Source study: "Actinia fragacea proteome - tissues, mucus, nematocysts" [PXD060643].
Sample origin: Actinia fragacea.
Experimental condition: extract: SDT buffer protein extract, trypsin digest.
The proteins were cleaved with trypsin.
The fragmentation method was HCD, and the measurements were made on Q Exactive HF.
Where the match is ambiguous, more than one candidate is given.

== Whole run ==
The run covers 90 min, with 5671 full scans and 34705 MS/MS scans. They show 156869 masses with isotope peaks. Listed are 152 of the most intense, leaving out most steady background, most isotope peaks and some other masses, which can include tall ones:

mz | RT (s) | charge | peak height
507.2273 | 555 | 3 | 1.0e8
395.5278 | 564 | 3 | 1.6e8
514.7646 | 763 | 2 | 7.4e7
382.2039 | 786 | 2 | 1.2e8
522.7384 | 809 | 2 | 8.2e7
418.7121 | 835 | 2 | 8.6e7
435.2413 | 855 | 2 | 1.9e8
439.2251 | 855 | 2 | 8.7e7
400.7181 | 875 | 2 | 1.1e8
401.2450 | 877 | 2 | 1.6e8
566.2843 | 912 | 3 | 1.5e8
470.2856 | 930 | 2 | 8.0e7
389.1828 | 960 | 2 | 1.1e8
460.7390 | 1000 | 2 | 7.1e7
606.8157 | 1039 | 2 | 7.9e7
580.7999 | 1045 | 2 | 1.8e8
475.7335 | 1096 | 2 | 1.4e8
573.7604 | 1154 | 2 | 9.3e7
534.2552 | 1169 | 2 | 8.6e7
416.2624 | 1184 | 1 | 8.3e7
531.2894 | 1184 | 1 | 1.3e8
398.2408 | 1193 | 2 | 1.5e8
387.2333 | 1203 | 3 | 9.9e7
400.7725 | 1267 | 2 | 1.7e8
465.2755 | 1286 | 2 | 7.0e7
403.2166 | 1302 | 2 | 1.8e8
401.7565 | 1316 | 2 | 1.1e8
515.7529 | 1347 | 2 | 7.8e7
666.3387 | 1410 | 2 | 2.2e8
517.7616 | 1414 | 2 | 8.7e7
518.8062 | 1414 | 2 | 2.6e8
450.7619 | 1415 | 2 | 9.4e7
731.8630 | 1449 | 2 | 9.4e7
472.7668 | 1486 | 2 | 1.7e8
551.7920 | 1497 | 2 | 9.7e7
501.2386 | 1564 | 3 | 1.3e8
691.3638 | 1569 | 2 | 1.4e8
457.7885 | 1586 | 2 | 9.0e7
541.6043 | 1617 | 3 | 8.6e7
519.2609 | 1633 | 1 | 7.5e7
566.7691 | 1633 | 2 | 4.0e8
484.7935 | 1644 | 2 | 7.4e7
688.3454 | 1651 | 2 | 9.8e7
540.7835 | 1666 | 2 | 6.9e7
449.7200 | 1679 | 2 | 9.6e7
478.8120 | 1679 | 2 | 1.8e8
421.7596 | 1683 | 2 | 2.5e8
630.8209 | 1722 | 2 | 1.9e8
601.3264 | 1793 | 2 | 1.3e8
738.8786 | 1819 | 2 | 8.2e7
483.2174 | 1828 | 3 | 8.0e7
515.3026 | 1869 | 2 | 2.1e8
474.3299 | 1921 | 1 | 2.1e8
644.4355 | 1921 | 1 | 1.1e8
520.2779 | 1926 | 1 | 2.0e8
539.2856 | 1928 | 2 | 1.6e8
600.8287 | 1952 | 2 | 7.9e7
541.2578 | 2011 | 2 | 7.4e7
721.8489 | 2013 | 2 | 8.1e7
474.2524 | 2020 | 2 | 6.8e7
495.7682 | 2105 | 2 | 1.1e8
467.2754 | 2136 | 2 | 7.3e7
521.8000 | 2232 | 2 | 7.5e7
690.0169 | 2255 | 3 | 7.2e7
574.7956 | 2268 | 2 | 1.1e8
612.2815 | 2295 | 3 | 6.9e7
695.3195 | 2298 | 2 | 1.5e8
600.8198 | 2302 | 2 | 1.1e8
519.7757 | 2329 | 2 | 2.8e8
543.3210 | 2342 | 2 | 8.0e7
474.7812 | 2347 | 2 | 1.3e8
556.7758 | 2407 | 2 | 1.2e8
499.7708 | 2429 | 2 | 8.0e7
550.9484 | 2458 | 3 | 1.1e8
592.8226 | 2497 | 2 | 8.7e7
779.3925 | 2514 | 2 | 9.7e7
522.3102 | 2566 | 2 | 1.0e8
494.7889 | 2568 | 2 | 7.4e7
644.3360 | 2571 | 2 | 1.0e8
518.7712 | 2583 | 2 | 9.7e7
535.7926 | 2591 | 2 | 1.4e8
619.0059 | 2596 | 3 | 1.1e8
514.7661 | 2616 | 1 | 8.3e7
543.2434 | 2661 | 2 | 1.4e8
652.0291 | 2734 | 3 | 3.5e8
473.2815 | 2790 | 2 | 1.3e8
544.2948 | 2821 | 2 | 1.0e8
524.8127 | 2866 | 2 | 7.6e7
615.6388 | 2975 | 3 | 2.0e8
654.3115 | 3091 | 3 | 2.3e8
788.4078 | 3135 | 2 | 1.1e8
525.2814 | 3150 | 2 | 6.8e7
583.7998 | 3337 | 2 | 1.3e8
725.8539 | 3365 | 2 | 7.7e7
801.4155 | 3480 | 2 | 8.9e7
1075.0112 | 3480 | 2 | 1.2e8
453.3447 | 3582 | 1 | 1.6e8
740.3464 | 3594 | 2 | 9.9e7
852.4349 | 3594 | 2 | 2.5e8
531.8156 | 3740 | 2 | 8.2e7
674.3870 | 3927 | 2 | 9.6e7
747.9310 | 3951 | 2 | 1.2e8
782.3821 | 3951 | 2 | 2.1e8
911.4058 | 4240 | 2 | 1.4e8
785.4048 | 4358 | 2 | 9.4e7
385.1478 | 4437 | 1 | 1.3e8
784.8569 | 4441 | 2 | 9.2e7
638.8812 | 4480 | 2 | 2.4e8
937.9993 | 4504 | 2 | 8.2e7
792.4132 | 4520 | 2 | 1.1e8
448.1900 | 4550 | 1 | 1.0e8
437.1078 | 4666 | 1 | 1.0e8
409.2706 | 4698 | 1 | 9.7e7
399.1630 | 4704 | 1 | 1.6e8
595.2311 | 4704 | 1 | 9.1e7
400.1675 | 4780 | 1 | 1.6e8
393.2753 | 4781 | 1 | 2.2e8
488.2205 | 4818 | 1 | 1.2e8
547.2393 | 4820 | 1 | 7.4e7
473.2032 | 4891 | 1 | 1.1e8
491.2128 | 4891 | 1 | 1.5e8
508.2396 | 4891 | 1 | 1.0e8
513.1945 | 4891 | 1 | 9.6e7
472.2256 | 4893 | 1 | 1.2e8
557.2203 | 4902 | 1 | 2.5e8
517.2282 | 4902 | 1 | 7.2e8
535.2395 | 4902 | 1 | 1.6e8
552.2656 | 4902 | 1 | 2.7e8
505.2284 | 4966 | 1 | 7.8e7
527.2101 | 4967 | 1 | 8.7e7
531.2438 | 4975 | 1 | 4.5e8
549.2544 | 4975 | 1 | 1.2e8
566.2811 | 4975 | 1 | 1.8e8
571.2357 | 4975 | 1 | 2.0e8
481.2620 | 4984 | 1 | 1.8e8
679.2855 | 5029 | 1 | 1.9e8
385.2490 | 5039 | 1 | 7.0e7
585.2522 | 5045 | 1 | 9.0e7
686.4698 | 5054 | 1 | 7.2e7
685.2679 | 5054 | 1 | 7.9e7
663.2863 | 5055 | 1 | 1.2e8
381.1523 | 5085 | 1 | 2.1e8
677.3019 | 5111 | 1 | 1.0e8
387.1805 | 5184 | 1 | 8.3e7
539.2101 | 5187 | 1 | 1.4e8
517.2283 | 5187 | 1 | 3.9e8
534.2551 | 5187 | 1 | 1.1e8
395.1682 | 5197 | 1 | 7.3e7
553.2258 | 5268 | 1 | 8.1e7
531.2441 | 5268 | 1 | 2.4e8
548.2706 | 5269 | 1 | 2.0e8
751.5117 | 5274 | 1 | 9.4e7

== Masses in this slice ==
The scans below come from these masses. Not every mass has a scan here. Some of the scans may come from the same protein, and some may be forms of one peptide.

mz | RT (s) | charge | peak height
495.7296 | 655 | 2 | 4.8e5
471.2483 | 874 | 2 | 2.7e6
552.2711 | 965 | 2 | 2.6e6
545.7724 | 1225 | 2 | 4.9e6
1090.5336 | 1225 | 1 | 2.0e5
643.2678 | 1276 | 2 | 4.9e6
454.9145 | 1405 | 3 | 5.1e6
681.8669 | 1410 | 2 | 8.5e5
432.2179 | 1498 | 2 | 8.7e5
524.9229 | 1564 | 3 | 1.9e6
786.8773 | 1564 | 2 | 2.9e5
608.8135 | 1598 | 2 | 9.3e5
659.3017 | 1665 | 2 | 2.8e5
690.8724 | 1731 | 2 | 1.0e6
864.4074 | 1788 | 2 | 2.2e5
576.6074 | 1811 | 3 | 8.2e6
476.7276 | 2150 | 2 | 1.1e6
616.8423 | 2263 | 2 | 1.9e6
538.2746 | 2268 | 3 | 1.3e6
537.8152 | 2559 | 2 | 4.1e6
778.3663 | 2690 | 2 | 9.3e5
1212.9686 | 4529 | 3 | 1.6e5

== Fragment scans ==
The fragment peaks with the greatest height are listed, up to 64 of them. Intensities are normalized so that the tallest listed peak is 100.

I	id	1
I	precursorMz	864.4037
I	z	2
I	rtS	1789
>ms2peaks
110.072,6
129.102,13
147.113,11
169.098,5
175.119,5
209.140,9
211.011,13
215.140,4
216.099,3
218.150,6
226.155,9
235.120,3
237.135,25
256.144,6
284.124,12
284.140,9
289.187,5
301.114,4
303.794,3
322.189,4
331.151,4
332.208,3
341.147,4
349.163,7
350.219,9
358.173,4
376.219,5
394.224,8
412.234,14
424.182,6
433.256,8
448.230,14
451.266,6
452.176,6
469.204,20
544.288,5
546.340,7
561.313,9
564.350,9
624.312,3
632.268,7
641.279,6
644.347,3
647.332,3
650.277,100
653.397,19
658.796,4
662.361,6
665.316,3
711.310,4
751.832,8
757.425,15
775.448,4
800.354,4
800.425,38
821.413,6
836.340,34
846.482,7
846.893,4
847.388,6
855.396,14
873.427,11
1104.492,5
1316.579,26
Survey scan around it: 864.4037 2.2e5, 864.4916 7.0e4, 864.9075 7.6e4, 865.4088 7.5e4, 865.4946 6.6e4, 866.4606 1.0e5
Candidates, best first: {"KPWPDC[Carbamidomethyl]APEEAASAAK": "strong"}
Explained peaks:
y13-NH3²⁺ 650.28
y13 1316.58
b3 412.23
b7 855.40
y1-H2O 129.10
y1 147.11
y9 873.43
b2 226.16
y14²⁺ 751.83
b3-H2O 394.22
b11-H2O²⁺ 632.27
b11²⁺ 641.28
y2 218.15
y3 289.19
y11 1104.49
y4 376.22
b13-H2O²⁺ 711.31
y13²⁺ 658.80
y15²⁺ 800.35
b5 624.31
y7 647.33

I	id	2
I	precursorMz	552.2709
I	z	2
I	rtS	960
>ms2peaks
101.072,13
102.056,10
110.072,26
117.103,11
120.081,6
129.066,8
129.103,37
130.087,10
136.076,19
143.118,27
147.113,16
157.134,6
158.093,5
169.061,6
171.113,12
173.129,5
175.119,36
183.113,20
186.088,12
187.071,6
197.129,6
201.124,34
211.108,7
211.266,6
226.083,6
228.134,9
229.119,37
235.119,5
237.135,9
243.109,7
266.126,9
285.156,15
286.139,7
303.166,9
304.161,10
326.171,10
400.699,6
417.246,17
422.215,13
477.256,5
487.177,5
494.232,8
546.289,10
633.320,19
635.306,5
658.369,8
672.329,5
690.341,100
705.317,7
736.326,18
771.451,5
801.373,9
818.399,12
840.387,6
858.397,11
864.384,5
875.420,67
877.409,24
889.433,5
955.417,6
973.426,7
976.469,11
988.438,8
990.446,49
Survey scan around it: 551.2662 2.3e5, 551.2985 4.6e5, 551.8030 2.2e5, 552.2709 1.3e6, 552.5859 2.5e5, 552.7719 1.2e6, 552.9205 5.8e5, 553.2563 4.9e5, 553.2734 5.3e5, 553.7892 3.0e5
Candidates, best first: {"LDGQGSEIER": "very strong"}
Explained peaks:
y6 690.34
y8 875.42
y9 990.45
b2 229.12
y1 175.12
a2 201.12
y5 633.32
y3 417.25
immonium Q 101.07
y7 818.40
internal GQ 186.09
y8-NH3 858.40
y2 304.16
y4 546.29
immonium E 102.06
y7-NH3 801.37
y9-NH3 973.43
b2-H2O 211.11
b3 286.14
internal GQG 243.11
y7-H2O²⁺ 400.70
y6-H2O 672.33
y1-NH3 158.09

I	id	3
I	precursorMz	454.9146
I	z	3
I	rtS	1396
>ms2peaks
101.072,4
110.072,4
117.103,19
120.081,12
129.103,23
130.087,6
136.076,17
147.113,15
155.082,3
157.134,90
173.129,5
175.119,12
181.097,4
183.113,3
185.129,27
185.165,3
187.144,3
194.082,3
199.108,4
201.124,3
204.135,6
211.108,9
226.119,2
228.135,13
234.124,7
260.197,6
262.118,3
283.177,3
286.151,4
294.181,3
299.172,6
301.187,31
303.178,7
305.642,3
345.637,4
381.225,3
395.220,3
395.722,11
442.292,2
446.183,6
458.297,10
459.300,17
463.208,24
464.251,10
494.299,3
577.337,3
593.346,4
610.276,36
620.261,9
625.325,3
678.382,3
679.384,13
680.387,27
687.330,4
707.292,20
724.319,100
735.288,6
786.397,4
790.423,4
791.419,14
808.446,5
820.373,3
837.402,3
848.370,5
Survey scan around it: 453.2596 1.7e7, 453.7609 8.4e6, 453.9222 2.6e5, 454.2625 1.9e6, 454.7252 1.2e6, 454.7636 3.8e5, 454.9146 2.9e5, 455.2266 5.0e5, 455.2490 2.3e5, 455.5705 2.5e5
Candidates, best first: {"LSDKDQVIYPGK": "very strong"}
Explained peaks:
y3 301.19
y1-H2O 129.10
immonium Y 136.08
y1 147.11
y4 464.25
y1-NH3 130.09
y2 204.14
a2 173.13
immonium Q 101.07
b7 786.40
b6 687.33
b2 201.12
y11²⁺ 625.33
y3-H2O 283.18
y5 577.34
b2-H2O 183.11

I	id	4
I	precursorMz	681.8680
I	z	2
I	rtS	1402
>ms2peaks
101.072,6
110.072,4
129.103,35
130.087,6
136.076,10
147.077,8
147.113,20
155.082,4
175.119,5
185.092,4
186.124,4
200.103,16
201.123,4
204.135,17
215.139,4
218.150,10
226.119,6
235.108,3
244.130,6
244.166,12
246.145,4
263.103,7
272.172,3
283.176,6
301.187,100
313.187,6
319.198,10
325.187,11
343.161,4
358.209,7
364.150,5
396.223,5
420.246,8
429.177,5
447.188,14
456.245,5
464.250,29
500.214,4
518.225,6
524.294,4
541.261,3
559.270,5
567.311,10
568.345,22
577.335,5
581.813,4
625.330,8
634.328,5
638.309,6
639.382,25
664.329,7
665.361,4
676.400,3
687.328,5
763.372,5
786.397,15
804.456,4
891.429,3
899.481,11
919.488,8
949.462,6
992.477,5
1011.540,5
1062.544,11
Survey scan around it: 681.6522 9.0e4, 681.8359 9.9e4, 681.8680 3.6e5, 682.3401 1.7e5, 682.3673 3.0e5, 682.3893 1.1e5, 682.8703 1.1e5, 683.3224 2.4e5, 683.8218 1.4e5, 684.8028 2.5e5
Same neutral mass as scan 3, in a different charge state and at about the same time. Recurring here: that scan's b6, b7, y1, y2, y3, y4, y5 and y11²⁺.
Candidates, best first: {"LSDKDQVIYPGK": "very strong"}
Explained peaks:
y3 301.19
y1-H2O 129.10
y4 464.25
y1 147.11
y2 204.14
b7 786.40
b9 1062.54
b8 899.48
immonium Y 136.08
y8 919.49
y11²⁺ 625.33
immonium Q 101.07
y1-NH3 130.09
internal DK 244.13
y3-H2O 283.18
y5 577.34
b6 687.33
internal DQVI 456.25
b5 559.27
y10²⁺ 581.81
internal DQV 343.16
b2 201.12
y2-H2O 186.12
internal PG 155.08
y7 804.46
y9²⁺ 524.29
b5-H2O 541.26
y6 676.40

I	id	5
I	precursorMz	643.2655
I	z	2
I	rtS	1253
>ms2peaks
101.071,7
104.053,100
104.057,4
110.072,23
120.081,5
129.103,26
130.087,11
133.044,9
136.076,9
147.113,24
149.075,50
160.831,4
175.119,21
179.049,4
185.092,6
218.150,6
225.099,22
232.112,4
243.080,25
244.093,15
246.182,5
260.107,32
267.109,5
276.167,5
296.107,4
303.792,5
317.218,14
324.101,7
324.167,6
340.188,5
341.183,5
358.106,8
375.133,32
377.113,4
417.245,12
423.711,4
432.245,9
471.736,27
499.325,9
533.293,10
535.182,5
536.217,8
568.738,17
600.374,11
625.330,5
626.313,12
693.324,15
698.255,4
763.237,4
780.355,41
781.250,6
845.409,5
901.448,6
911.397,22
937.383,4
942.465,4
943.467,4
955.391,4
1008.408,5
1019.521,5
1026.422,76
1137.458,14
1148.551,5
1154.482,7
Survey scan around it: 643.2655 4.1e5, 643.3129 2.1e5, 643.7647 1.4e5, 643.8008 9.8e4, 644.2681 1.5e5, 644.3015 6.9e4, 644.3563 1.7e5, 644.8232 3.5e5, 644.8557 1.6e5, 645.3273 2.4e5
Candidates, best first: {"MQDMSC[Carbamidomethyl]TDAVK": "very strong"}
Explained peaks:
immonium M 104.05
y9 1026.42
y7 780.36
b3 375.13
b2 260.11
y1-H2O 129.10
b2-NH3 243.08
y1 147.11
y8 911.40
y10-H2O²⁺ 568.74
y6 693.32
internal QD 244.09
y10-NH3 1137.46
y3 317.22
y1-NH3 130.09
y5 533.29
immonium C(cam) 133.04
y4 432.25
b3-NH3 358.11
y10 1154.48
immonium Q 101.07
y2 246.18
y9-H2O 1008.41
internal C[Carbamidomethyl]TD 377.11
a2 232.11

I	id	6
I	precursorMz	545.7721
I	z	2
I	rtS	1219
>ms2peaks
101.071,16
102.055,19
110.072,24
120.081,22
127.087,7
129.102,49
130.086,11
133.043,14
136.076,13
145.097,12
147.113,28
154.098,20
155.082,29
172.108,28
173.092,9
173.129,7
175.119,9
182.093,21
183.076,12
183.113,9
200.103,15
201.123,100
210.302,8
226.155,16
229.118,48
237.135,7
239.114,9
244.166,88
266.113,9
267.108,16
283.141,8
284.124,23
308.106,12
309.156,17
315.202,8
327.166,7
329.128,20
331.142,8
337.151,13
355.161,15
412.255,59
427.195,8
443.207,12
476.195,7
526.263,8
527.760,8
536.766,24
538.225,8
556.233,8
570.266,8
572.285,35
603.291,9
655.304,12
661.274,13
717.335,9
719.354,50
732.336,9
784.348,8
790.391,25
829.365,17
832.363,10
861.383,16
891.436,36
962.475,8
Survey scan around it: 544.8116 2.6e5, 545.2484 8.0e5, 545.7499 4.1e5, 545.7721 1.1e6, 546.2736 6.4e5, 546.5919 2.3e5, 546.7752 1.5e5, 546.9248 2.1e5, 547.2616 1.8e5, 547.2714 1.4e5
Candidates, best first: {"QATAFC[Carbamidomethyl]PAPK": "very strong"}
Explained peaks:
y2 244.17
y4 412.26
y6 719.35
y1-H2O 129.10
y8 891.44
y5 572.29
internal AT-H2O 155.08
y1 147.11
a2 172.11
y7 790.39
parent-H2O²⁺ 536.77
b3-NH3 284.12
immonium F 120.08
b2-H2O 182.09
internal C[Carbamidomethyl]PA 329.13
b8-H2O 829.37
a1 101.07
y2-H2O 226.16
b4-NH3 355.16
b2 200.10
immonium C(cam) 133.04
b6-H2O 661.27
b2-NH3 183.08
internal FC[Carbamidomethyl] 308.11
internal AT-CO 145.10
y1-NH3 130.09
internal AT 173.09
y3 315.20
b3-H2O 283.14
y9 962.48
internal AFC[Carbamidomethyl]P 476.20

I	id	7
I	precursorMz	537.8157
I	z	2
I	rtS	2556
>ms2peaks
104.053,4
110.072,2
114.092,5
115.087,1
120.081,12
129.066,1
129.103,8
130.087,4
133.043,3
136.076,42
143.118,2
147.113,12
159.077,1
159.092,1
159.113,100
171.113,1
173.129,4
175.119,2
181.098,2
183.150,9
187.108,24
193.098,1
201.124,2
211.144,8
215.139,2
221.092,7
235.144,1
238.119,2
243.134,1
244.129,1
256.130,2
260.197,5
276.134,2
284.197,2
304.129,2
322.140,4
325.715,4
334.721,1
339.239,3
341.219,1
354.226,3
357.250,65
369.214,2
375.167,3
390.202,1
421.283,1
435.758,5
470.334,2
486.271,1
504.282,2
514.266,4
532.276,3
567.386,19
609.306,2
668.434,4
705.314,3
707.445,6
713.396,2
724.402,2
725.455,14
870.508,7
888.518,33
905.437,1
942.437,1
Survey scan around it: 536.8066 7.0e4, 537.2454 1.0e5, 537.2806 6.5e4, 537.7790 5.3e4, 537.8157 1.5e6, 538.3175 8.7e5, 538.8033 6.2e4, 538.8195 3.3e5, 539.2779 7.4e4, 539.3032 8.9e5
Candidates, best first: {"SVYGTPIPLK": "very strong"}
Explained peaks:
a2 159.11
y3 357.25
immonium Y 136.08
y8 888.52
b2 187.11
y5 567.39
y7 725.46
y1 147.11
internal PI-CO 183.15
y1-H2O 129.10
internal PI 211.14
internal YG 221.09
y8-H2O 870.51
y7-H2O 707.45
y8-H2O²⁺ 435.76
y2 260.20
y6 668.43
y6-H2O²⁺ 325.72
internal YGT 322.14
y1-NH3 130.09
y3-H2O 339.24
y7-H2O²⁺ 354.23
y5²⁺ 284.20
internal GTP-H2O 238.12
y4 470.33
internal GTP 256.13
internal GTPI 369.21
internal YGT-H2O 304.13
y6²⁺ 334.72
internal GT 159.08
internal YG-CO 193.10
internal PIPL 421.28

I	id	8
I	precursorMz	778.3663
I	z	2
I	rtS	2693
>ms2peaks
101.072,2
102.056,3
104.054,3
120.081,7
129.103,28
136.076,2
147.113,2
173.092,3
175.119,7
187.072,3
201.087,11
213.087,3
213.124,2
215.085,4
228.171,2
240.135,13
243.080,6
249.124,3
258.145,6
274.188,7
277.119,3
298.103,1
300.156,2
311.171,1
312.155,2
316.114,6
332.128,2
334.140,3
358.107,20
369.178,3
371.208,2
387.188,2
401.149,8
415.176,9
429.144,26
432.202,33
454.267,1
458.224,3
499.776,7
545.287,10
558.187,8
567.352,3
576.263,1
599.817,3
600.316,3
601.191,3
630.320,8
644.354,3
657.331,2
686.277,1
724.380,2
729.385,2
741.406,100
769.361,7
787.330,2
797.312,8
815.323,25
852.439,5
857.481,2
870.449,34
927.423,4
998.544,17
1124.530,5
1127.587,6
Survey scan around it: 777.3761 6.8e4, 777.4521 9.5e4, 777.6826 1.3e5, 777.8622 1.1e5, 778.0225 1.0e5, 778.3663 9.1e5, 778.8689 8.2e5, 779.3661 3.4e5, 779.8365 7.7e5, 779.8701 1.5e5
Candidates, best first: {"C[Pyro-carbamidomethyl]VDAEKEPVLPC[Carbamidomethyl]R": "moderate"}
Explained peaks:
y6 741.41
y7 870.45
y3 432.20
b4 429.14
b7 815.32
b3 358.11
y8 998.54
internal EK-H2O 240.14
internal AE 201.09
y4 545.29
y3-NH3 415.18
b7-H2O 797.31
a4 401.15
b5 558.19
y8²⁺ 499.78
y1 175.12
parent-H2O²⁺ 769.36
b2 243.08
internal DAE 316.11
y9 1127.59
internal EK 258.15
b10 1124.53
y7-H2O 852.44
a2 215.09
y5 644.35
internal AE-CO 173.09
immonium E 102.06
y10²⁺ M+1 600.32
internal AEKE 458.22
y10²⁺ 599.82
internal DA 187.07
internal EKE-H2O 369.18
a7 787.33
internal EKE 387.19
y6²⁺ 371.21
y6-NH3 724.38
y11²⁺ 657.33
b6 686.28
internal KEPV 454.27
internal DAE-H2O 298.10

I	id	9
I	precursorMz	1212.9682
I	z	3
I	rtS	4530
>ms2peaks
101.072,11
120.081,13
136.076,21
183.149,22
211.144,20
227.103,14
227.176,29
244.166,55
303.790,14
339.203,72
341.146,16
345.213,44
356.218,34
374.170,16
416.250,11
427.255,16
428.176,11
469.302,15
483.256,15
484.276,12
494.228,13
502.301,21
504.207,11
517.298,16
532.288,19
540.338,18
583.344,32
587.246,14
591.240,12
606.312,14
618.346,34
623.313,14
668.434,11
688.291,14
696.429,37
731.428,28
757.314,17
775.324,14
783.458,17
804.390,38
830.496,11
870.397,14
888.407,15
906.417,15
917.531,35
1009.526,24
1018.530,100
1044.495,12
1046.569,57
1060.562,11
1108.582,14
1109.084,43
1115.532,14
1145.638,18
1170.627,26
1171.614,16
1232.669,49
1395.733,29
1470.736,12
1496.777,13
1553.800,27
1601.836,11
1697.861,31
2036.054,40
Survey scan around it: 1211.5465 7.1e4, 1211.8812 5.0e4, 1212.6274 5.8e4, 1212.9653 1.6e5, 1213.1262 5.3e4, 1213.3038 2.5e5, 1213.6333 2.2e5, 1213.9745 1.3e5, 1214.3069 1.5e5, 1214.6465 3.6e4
Candidates, best first: {"LLEIAGVSPNEYTTIPLQGSGTYSVESVITTATPK": "very strong"}
Explained peaks:
y20²⁺ 1018.53
internal PLQ 339.20
y10 1046.57
y2 244.17
y12 1232.67
y3 345.21
y20 2036.05
b7 696.43
y9 917.53
b3 356.22
y6 618.35
y17 1697.86
y13 1395.73
b2 227.18
y7 731.43
y15 1553.80
y20-H2O²⁺ 1009.53
internal IP-CO 183.15
immonium Y 136.08
internal IP 211.14
b5 540.34
y11 1145.64
b8 783.46
y5 517.30
internal PNE 341.15
internal LEIA 427.26
b4 469.30
internal PLQGS 483.26
y14 1496.78
b14-H2O 1470.74
y8 830.50
y4 416.25
immonium Q 101.07
internal SPNE 428.18
a7 668.43
b15 1601.84
internal PNEY 504.21

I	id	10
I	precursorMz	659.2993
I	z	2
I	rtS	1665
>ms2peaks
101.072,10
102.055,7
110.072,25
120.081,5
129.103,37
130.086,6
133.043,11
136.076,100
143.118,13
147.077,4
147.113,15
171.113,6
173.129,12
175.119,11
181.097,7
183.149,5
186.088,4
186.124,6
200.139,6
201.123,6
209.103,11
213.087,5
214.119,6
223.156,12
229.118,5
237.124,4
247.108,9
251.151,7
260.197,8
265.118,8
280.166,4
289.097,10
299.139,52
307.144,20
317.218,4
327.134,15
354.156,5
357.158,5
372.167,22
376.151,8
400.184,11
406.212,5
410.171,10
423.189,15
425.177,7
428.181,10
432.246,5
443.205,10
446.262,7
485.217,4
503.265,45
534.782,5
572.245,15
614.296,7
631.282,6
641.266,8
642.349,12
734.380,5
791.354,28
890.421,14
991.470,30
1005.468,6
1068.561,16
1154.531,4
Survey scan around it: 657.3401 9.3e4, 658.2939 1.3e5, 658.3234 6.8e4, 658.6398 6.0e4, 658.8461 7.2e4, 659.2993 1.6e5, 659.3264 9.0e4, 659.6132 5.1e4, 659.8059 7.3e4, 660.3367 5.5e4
Candidates, best first: {"YYTVC[Carbamidomethyl]QPVC[Carbamidomethyl]K": "very strong"}
Explained peaks:
immonium Y 136.08
a2 299.14
y4 503.27
y1-H2O 129.10
y8 991.47
y6 791.35
y2 307.14
y1 147.11
b2 327.13
y7 890.42
internal TV-CO 173.13
immonium C(cam) 133.04
a3 400.18
b3-H2O 410.17
immonium Q 101.07
internal C[Carbamidomethyl]Q 289.10
b3 428.18
internal YT-H2O 247.11
internal YT 265.12
y5-NH3 614.30
y1-NH3 130.09
internal TV 201.12
internal PVC[Carbamidomethyl] 357.16
y3 406.21
y9 1154.53
internal YT-CO 237.12
internal VC[Carbamidomethyl]QP 485.22

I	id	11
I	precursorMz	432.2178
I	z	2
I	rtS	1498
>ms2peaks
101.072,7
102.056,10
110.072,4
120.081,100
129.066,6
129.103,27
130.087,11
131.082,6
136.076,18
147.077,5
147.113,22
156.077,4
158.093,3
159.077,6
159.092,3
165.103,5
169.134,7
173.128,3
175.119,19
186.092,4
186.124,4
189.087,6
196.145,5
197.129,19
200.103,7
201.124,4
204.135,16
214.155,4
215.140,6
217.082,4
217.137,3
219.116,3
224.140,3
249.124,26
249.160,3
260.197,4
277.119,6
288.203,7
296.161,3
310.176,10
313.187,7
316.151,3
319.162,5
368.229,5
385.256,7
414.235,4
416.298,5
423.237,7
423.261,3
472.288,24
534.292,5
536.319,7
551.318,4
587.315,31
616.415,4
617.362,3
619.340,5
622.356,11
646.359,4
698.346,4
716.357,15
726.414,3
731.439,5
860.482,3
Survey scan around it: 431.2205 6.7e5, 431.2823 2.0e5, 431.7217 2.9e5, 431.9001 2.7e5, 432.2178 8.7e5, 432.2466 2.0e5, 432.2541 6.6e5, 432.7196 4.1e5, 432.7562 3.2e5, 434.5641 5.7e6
Candidates, best first: {"FEDSPLR": "very strong"}
Explained peaks:
immonium F 120.08
y5 587.32
a2 249.12
y4 472.29
y1 175.12
y6 716.36
immonium E 102.06
y2 288.20
y3 385.26
b2 277.12
y3-NH3 368.23
y6-H2O 698.35
y1-NH3 158.09

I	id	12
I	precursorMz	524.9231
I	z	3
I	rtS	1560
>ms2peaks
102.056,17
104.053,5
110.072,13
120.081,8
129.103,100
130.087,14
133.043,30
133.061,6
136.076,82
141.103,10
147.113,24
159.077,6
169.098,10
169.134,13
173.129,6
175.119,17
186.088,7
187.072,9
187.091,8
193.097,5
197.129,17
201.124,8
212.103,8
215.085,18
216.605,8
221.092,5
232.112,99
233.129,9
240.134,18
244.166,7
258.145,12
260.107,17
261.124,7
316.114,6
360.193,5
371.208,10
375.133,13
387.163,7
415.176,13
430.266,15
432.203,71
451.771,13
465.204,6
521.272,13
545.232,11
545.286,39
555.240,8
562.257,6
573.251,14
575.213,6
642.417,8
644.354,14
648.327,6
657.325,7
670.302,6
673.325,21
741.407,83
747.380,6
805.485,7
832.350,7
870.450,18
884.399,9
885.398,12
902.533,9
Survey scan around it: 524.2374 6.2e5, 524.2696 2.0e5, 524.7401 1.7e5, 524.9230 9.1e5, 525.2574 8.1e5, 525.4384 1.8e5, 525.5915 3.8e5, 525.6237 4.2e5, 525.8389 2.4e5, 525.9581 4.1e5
Candidates, best first: {"C[Carbamidomethyl]VDAEKEPVLPC[Carbamidomethyl]R": "very strong"}
Explained peaks:
a2 232.11
y6 741.41
y3 432.20
y4 545.29
a1 133.04
y7 870.45
internal EK-H2O 240.13
b2 260.11
internal PV 197.13
immonium E 102.06
y1 175.12
y5 644.35
internal PV-CO 169.13
b3 375.13
y3-NH3 415.18
internal EK 258.15
y6²⁺ 371.21
internal DA 187.07
y3²⁺ 216.61
y11²⁺ 657.33
b7 832.35
b5 575.21
internal DAE 316.11
internal DA-CO 159.08
b8²⁺ 465.20
y11-H2O²⁺ 648.33

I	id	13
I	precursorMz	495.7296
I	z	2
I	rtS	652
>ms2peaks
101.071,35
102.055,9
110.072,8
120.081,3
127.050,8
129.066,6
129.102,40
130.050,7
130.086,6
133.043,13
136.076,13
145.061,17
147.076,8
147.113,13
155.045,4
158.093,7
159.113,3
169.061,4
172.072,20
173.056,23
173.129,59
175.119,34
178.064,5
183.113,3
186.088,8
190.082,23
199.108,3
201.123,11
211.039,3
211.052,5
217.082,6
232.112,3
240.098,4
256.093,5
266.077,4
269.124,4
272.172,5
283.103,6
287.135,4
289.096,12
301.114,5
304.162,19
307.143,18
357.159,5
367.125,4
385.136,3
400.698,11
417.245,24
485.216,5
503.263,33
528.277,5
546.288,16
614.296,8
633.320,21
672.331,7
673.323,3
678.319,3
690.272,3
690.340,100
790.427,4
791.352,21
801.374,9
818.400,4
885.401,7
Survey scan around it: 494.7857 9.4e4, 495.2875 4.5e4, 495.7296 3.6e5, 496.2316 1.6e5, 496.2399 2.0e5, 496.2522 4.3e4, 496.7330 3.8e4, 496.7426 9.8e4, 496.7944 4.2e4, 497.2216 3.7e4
Compared with scan 2, this peptide measures about 113.08 Da lighter. Shared peaks include that scan's y1, y2, y3, y4, y5, y6 and y7. Moved by the same mass: that scan's b3 to 173.06 (b2 here).
Candidates, best first: {"DGQGSEIER": "very strong"}
Explained peaks:
y6 690.34
immonium Q 101.07
y1 175.12
y3 417.25
b2 173.06
y5 633.32
y2 304.16
a2 145.06
y4 546.29
y7-H2O²⁺ 400.70
y7-NH3 801.37
immonium E 102.06
internal GQ 186.09
y6-H2O 672.33
y1-NH3 158.09
b3-H2O 283.10
internal SE 217.08
y4-H2O 528.28
b3 301.11
y2-NH3 287.14
b2-H2O 155.05
y7 818.40

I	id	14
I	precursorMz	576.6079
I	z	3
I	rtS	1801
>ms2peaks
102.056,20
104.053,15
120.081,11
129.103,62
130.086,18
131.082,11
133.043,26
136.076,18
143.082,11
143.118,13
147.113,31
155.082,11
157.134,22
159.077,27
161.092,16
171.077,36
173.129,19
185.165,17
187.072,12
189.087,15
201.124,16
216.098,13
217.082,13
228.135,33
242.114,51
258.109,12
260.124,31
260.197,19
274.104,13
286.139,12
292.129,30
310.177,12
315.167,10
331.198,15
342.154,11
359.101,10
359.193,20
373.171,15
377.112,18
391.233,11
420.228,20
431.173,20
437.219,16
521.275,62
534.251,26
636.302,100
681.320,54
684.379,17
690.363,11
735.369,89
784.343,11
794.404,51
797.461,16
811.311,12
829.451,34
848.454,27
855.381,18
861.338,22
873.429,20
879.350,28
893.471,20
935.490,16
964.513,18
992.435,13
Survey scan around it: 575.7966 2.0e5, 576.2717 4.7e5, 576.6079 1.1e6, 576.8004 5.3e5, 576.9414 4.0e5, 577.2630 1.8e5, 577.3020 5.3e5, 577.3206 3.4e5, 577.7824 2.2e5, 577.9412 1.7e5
Candidates, best first: {"TGEKDC[Carbamidomethyl]TSLVDTC[Carbamidomethyl]LK selected as M+1": "strong"}
Explained peaks:
y5 636.30
y6 735.37
y4 521.28
y1-H2O 129.10
y1 147.11
a3 260.12
b8 879.35
y7 848.45
b2 159.08
immonium C(cam) 133.04
b8-H2O 861.34
y3 420.23
immonium E 102.06
b8-H2O²⁺ 431.17
y2 260.20
y1-NH3 130.09
internal DC[Carbamidomethyl]T 377.11
y8 935.49
internal EKD 373.17
b9 992.44
a2 131.08
internal GEK 315.17
internal DC[Carbamidomethyl]T-H2O 359.10

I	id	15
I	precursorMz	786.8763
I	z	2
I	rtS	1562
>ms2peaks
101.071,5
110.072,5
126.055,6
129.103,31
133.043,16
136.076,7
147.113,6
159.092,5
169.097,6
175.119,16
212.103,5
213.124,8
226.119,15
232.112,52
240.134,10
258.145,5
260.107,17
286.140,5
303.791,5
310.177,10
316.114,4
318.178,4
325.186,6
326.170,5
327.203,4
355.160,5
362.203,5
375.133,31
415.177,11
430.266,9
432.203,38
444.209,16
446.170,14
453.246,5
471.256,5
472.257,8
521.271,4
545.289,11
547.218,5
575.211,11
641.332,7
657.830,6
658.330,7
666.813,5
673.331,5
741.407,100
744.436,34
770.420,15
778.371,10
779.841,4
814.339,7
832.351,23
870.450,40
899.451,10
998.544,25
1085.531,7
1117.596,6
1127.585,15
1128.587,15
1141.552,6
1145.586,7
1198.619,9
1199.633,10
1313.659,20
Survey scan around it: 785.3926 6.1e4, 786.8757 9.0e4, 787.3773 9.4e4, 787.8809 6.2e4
The same neutral mass as scan 12, at another charge and at about the same time. The peaks in common include scan 12's b3, b5, b7, y1, y3, y4, y6 and y7.
Candidates, best first: {"C[Carbamidomethyl]VDAEKEPVLPC[Carbamidomethyl]R": "strong"}
Explained peaks:
y6 741.41
a2 232.11
y7 870.45
y3 432.20
b3 375.13
y8 998.54
b7 832.35
y11 1313.66
b2 260.11
y1 175.12
a1 133.04
internal DAEK 444.21
y9 M+1 1128.59
y9 1127.59
b4 446.17
b5 575.21
y3-NH3 415.18
y4 545.29
y10 M+1 1199.63
parent-NH3²⁺ 778.37
internal EK-H2O 240.13
y10 1198.62
b7-H2O 814.34
b10 1141.55
a5 547.22
internal EPV 326.17
internal VDA 286.14
internal EK 258.15
internal DAE 316.11

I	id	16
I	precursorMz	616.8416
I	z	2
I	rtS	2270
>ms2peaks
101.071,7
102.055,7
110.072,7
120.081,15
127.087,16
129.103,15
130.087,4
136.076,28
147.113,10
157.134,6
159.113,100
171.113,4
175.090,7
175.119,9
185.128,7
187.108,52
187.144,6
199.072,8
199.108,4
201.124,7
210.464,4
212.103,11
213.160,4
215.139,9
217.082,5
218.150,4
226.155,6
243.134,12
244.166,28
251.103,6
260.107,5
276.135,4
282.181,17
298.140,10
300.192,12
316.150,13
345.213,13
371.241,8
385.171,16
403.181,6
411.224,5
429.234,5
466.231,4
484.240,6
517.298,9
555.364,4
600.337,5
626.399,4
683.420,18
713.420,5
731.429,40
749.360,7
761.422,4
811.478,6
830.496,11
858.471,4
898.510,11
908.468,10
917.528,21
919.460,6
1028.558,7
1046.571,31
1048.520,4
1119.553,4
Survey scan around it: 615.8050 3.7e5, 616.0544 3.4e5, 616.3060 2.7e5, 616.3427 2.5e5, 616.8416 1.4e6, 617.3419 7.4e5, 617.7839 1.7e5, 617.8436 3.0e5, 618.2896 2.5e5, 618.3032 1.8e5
Relative to scan 9, this peptide measures about 2404.21 Da lighter. Recurring here: that scan's y2, y3, y5, y7, y8, y9 and y10.
Candidates, best first: {"SVESVITTATPK": "very strong"}
Explained peaks:
a2 159.11
b2 187.11
y7 731.43
y10 1046.57
y2 244.17
y9 917.53
internal SVI-H2O 282.18
b4-H2O 385.17
y1-H2O 129.10
b3 316.15
y3 345.21
internal SVI 300.19
y8 830.50
y1 147.11
b3-H2O 298.14
y5 517.30
internal IT 215.14
internal ES-H2O 199.07
immonium E 102.06
y10-H2O 1028.56
b5-H2O 484.24
b4 403.18
y2-H2O 226.16
internal IT-CO 187.14
internal ES 217.08
internal ESVI 429.23
y7-H2O 713.42
y6-H2O 600.34
internal VI 213.16
y1-NH3 130.09
internal TP-CO 171.11
internal TP 199.11

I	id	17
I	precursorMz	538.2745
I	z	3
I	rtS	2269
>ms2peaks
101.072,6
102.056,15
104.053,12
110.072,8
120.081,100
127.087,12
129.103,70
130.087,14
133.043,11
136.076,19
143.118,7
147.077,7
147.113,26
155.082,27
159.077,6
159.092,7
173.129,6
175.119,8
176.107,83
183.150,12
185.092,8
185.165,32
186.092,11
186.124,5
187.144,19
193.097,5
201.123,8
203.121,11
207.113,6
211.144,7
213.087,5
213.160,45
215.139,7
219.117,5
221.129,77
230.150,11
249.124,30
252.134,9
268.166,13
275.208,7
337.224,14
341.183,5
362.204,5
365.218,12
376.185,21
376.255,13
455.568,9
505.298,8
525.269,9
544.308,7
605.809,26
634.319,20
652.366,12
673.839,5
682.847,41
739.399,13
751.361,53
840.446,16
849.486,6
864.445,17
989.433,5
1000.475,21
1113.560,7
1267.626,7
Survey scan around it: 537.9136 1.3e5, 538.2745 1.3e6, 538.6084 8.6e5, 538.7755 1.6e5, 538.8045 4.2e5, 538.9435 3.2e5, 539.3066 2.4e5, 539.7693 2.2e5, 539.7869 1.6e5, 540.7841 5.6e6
Candidates, best first: {"FTPGPLC[Carbamidomethyl]TSFETKK": "very strong"}
Explained peaks:
immonium F 120.08
a2 221.13
y1-H2O 129.10
y12²⁺ 682.85
b2 249.12
y1 147.11
y10²⁺ 605.81
y8 1000.48
y11²⁺ 634.32
y7 840.45
immonium E 102.06
y1-NH3 130.09
y6 739.40
y3 376.26
internal GPL 268.17
internal PGPL 365.22
y5 652.37
immonium C(cam) 133.04
y12³⁺ 455.57
internal PGP 252.13
y4 505.30
y2 275.21
y11 1267.63
y9 1113.56
y12-H2O²⁺ 673.84

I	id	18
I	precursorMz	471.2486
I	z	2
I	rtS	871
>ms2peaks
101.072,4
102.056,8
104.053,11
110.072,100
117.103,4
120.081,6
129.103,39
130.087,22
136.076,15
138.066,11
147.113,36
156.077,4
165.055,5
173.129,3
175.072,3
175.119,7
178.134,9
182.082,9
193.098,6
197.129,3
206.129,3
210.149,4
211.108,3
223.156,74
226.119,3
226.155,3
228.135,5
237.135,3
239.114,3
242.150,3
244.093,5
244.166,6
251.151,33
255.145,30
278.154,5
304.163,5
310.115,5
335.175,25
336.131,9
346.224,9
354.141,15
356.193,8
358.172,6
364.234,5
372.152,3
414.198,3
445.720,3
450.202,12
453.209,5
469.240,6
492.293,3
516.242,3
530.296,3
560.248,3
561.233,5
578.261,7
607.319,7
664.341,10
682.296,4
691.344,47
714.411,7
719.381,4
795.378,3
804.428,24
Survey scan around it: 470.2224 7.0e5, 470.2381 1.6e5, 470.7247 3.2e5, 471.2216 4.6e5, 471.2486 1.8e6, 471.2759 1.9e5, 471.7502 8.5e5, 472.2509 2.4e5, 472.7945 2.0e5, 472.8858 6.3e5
Candidates, best first: {"HILQDGMK": "very strong"}
Explained peaks:
immonium H 110.07
a2 223.16
y6 691.34
y1-H2O 129.10
y1 147.11
b2 251.15
y3 335.18
y7 804.43
y1-NH3 130.09
y4 450.20
immonium M 104.05
b6 664.34
b3-H2O 346.22
y5 578.26
b5 607.32
internal QD 244.09
y5-NH3 561.23
y2 278.15
b3 364.23
b5²⁺ 304.16
immonium Q 101.07
internal LQ 242.15
b4 492.29
internal LQDG 414.20
y5-H2O 560.25
b7 795.38

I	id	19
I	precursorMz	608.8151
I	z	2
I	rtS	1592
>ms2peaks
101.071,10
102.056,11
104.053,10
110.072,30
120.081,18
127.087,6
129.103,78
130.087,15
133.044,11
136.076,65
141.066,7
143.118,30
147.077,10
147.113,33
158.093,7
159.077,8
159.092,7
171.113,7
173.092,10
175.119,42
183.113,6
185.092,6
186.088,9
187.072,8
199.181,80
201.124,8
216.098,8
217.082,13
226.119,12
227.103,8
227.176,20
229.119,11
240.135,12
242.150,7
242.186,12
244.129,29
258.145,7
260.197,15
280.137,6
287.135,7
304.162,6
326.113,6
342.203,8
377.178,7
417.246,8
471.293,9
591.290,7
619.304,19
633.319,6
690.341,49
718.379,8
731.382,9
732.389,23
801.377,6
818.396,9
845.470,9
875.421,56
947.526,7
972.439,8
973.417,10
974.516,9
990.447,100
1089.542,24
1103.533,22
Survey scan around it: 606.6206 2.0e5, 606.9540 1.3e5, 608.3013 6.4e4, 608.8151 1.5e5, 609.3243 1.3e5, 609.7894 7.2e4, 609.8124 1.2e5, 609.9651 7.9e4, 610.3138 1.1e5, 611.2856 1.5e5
Against scan 2, this peptide measures about 113.09 Da heavier. Shared peaks include that scan's y1, y2, y3, y5, y6, y7, y8 and y9. Shifted by that mass: scan 2's b2 to 342.20 (b3 here).
Candidates, best first: {"ILDGQGSEIER": "very strong"}
Explained peaks:
y9 990.45
a2 199.18
y8 875.42
y6 690.34
y1 175.12
y10 1103.53
b2 227.18
immonium E 102.06
immonium Q 101.07
y9-NH3 973.42
y7 818.40
y3 417.25
y9-H2O 972.44
b3 342.20
y2-NH3 287.14
y1-NH3 158.09
y2 304.16
y7-NH3 801.38
y5 633.32

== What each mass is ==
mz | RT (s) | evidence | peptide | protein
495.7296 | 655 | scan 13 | DGQGSEIER | Sushi, von Willebrand factor type A, EGF and pentraxin domain-containing protein 1-like (A0A6P8HGW1)
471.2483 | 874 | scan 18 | HILQDGMK | Alanine--glyoxylate aminotransferase (A0A6P8IH56)
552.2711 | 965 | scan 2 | LDGQGSEIER | Sushi, von Willebrand factor type A, EGF and pentraxin domain-containing protein 1-like (A0A6P8HGW1)
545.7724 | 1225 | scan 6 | QATAFC[Carbamidomethyl]PAPK | Sushi, von Willebrand factor type A, EGF and pentraxin domain-containing protein 1-like (A0A6P8HGW1)
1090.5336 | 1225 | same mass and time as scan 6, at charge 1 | QATAFC[Carbamidomethyl]PAPK | Sushi, von Willebrand factor type A, EGF and pentraxin domain-containing protein 1-like (A0A6P8HGW1)
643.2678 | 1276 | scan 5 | MQDMSC[Carbamidomethyl]TDAVK | Proteasome subunit alpha type (A0A6P8IEI2)
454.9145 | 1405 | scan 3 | LSDKDQVIYPGK | Alanine--glyoxylate aminotransferase (A0A6P8IH56)
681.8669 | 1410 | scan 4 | LSDKDQVIYPGK | Alanine--glyoxylate aminotransferase (A0A6P8IH56)
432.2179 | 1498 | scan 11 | FEDSPLR | Uncharacterized protein LOC116294908 (A0A6P8I0Q2)
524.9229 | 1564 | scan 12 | C[Carbamidomethyl]VDAEKEPVLPC[Carbamidomethyl]R | Uncharacterized protein LOC116294908 (A0A6P8I0Q2)
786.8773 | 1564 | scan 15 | C[Carbamidomethyl]VDAEKEPVLPC[Carbamidomethyl]R | Uncharacterized protein LOC116294908 (A0A6P8I0Q2)
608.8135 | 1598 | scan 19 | ILDGQGSEIER | Sushi, von Willebrand factor type A, EGF and pentraxin domain-containing protein 1-like (A0A6P8HGW1)
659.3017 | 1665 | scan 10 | YYTVC[Carbamidomethyl]QPVC[Carbamidomethyl]K | Uncharacterized protein LOC116294908 (A0A6P8I0Q2)
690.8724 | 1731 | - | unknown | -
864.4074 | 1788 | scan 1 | KPWPDC[Carbamidomethyl]APEEAASAAK | Sushi, von Willebrand factor type A, EGF and pentraxin domain-containing protein 1-like (A0A6P8HGW1)
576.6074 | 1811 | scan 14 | TGEKDC[Carbamidomethyl]TSLVDTC[Carbamidomethyl]LK selected as M+1 | CD59 glycoprotein-like (A0A6P8HMV9)
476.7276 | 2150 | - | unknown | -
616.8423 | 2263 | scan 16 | SVESVITTATPK | Alanine--glyoxylate aminotransferase (A0A6P8IH56)
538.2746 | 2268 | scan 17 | FTPGPLC[Carbamidomethyl]TSFETKK | Alanine--glyoxylate aminotransferase (A0A6P8IH56)
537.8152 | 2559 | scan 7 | SVYGTPIPLK | Proteasome subunit alpha type (A0A6P8IEI2)
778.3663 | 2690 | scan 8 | C[Pyro-carbamidomethyl]VDAEKEPVLPC[Carbamidomethyl]R (uncertain) | Uncharacterized protein LOC116294908 (A0A6P8I0Q2), if the peptide is right
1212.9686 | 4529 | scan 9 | LLEIAGVSPNEYTTIPLQGSGTYSVESVITTATPK | Alanine--glyoxylate aminotransferase (A0A6P8IH56)

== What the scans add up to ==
- Scans 1, 2, 6, 13 and 19: 5 peptides of Sushi, von Willebrand factor type A, EGF and pentraxin domain-containing protein 1-like (LOC116291189, A0A6P8HGW1, Actinia tenebrosa). These scans cover residues 520-535, 663-672 and 676-686 of its 800 residues.
- Scans 3, 4, 9, 16, 17 and 18: 5 peptides of Alanine--glyoxylate aminotransferase (LOC116301113, A0A6P8IH56, Actinia tenebrosa). These scans cover residues 55-68, 92-126, 325-332 and 369-380 of its 422 residues.
- Scans 5 and 7: 2 peptides of Proteasome subunit alpha type (LOC116300544, A0A6P8IEI2, Actinia tenebrosa). These scans cover residues 101-110 and 181-191 of its 254 residues.
- Scans 10, 11, 12 and 15: 3 peptides of Uncharacterized protein LOC116294908 (LOC116294908, A0A6P8I0Q2, Actinia tenebrosa). These scans cover residues 30-36, 93-105 and 253-262 of its 365 residues. Scan 8 may belong here too.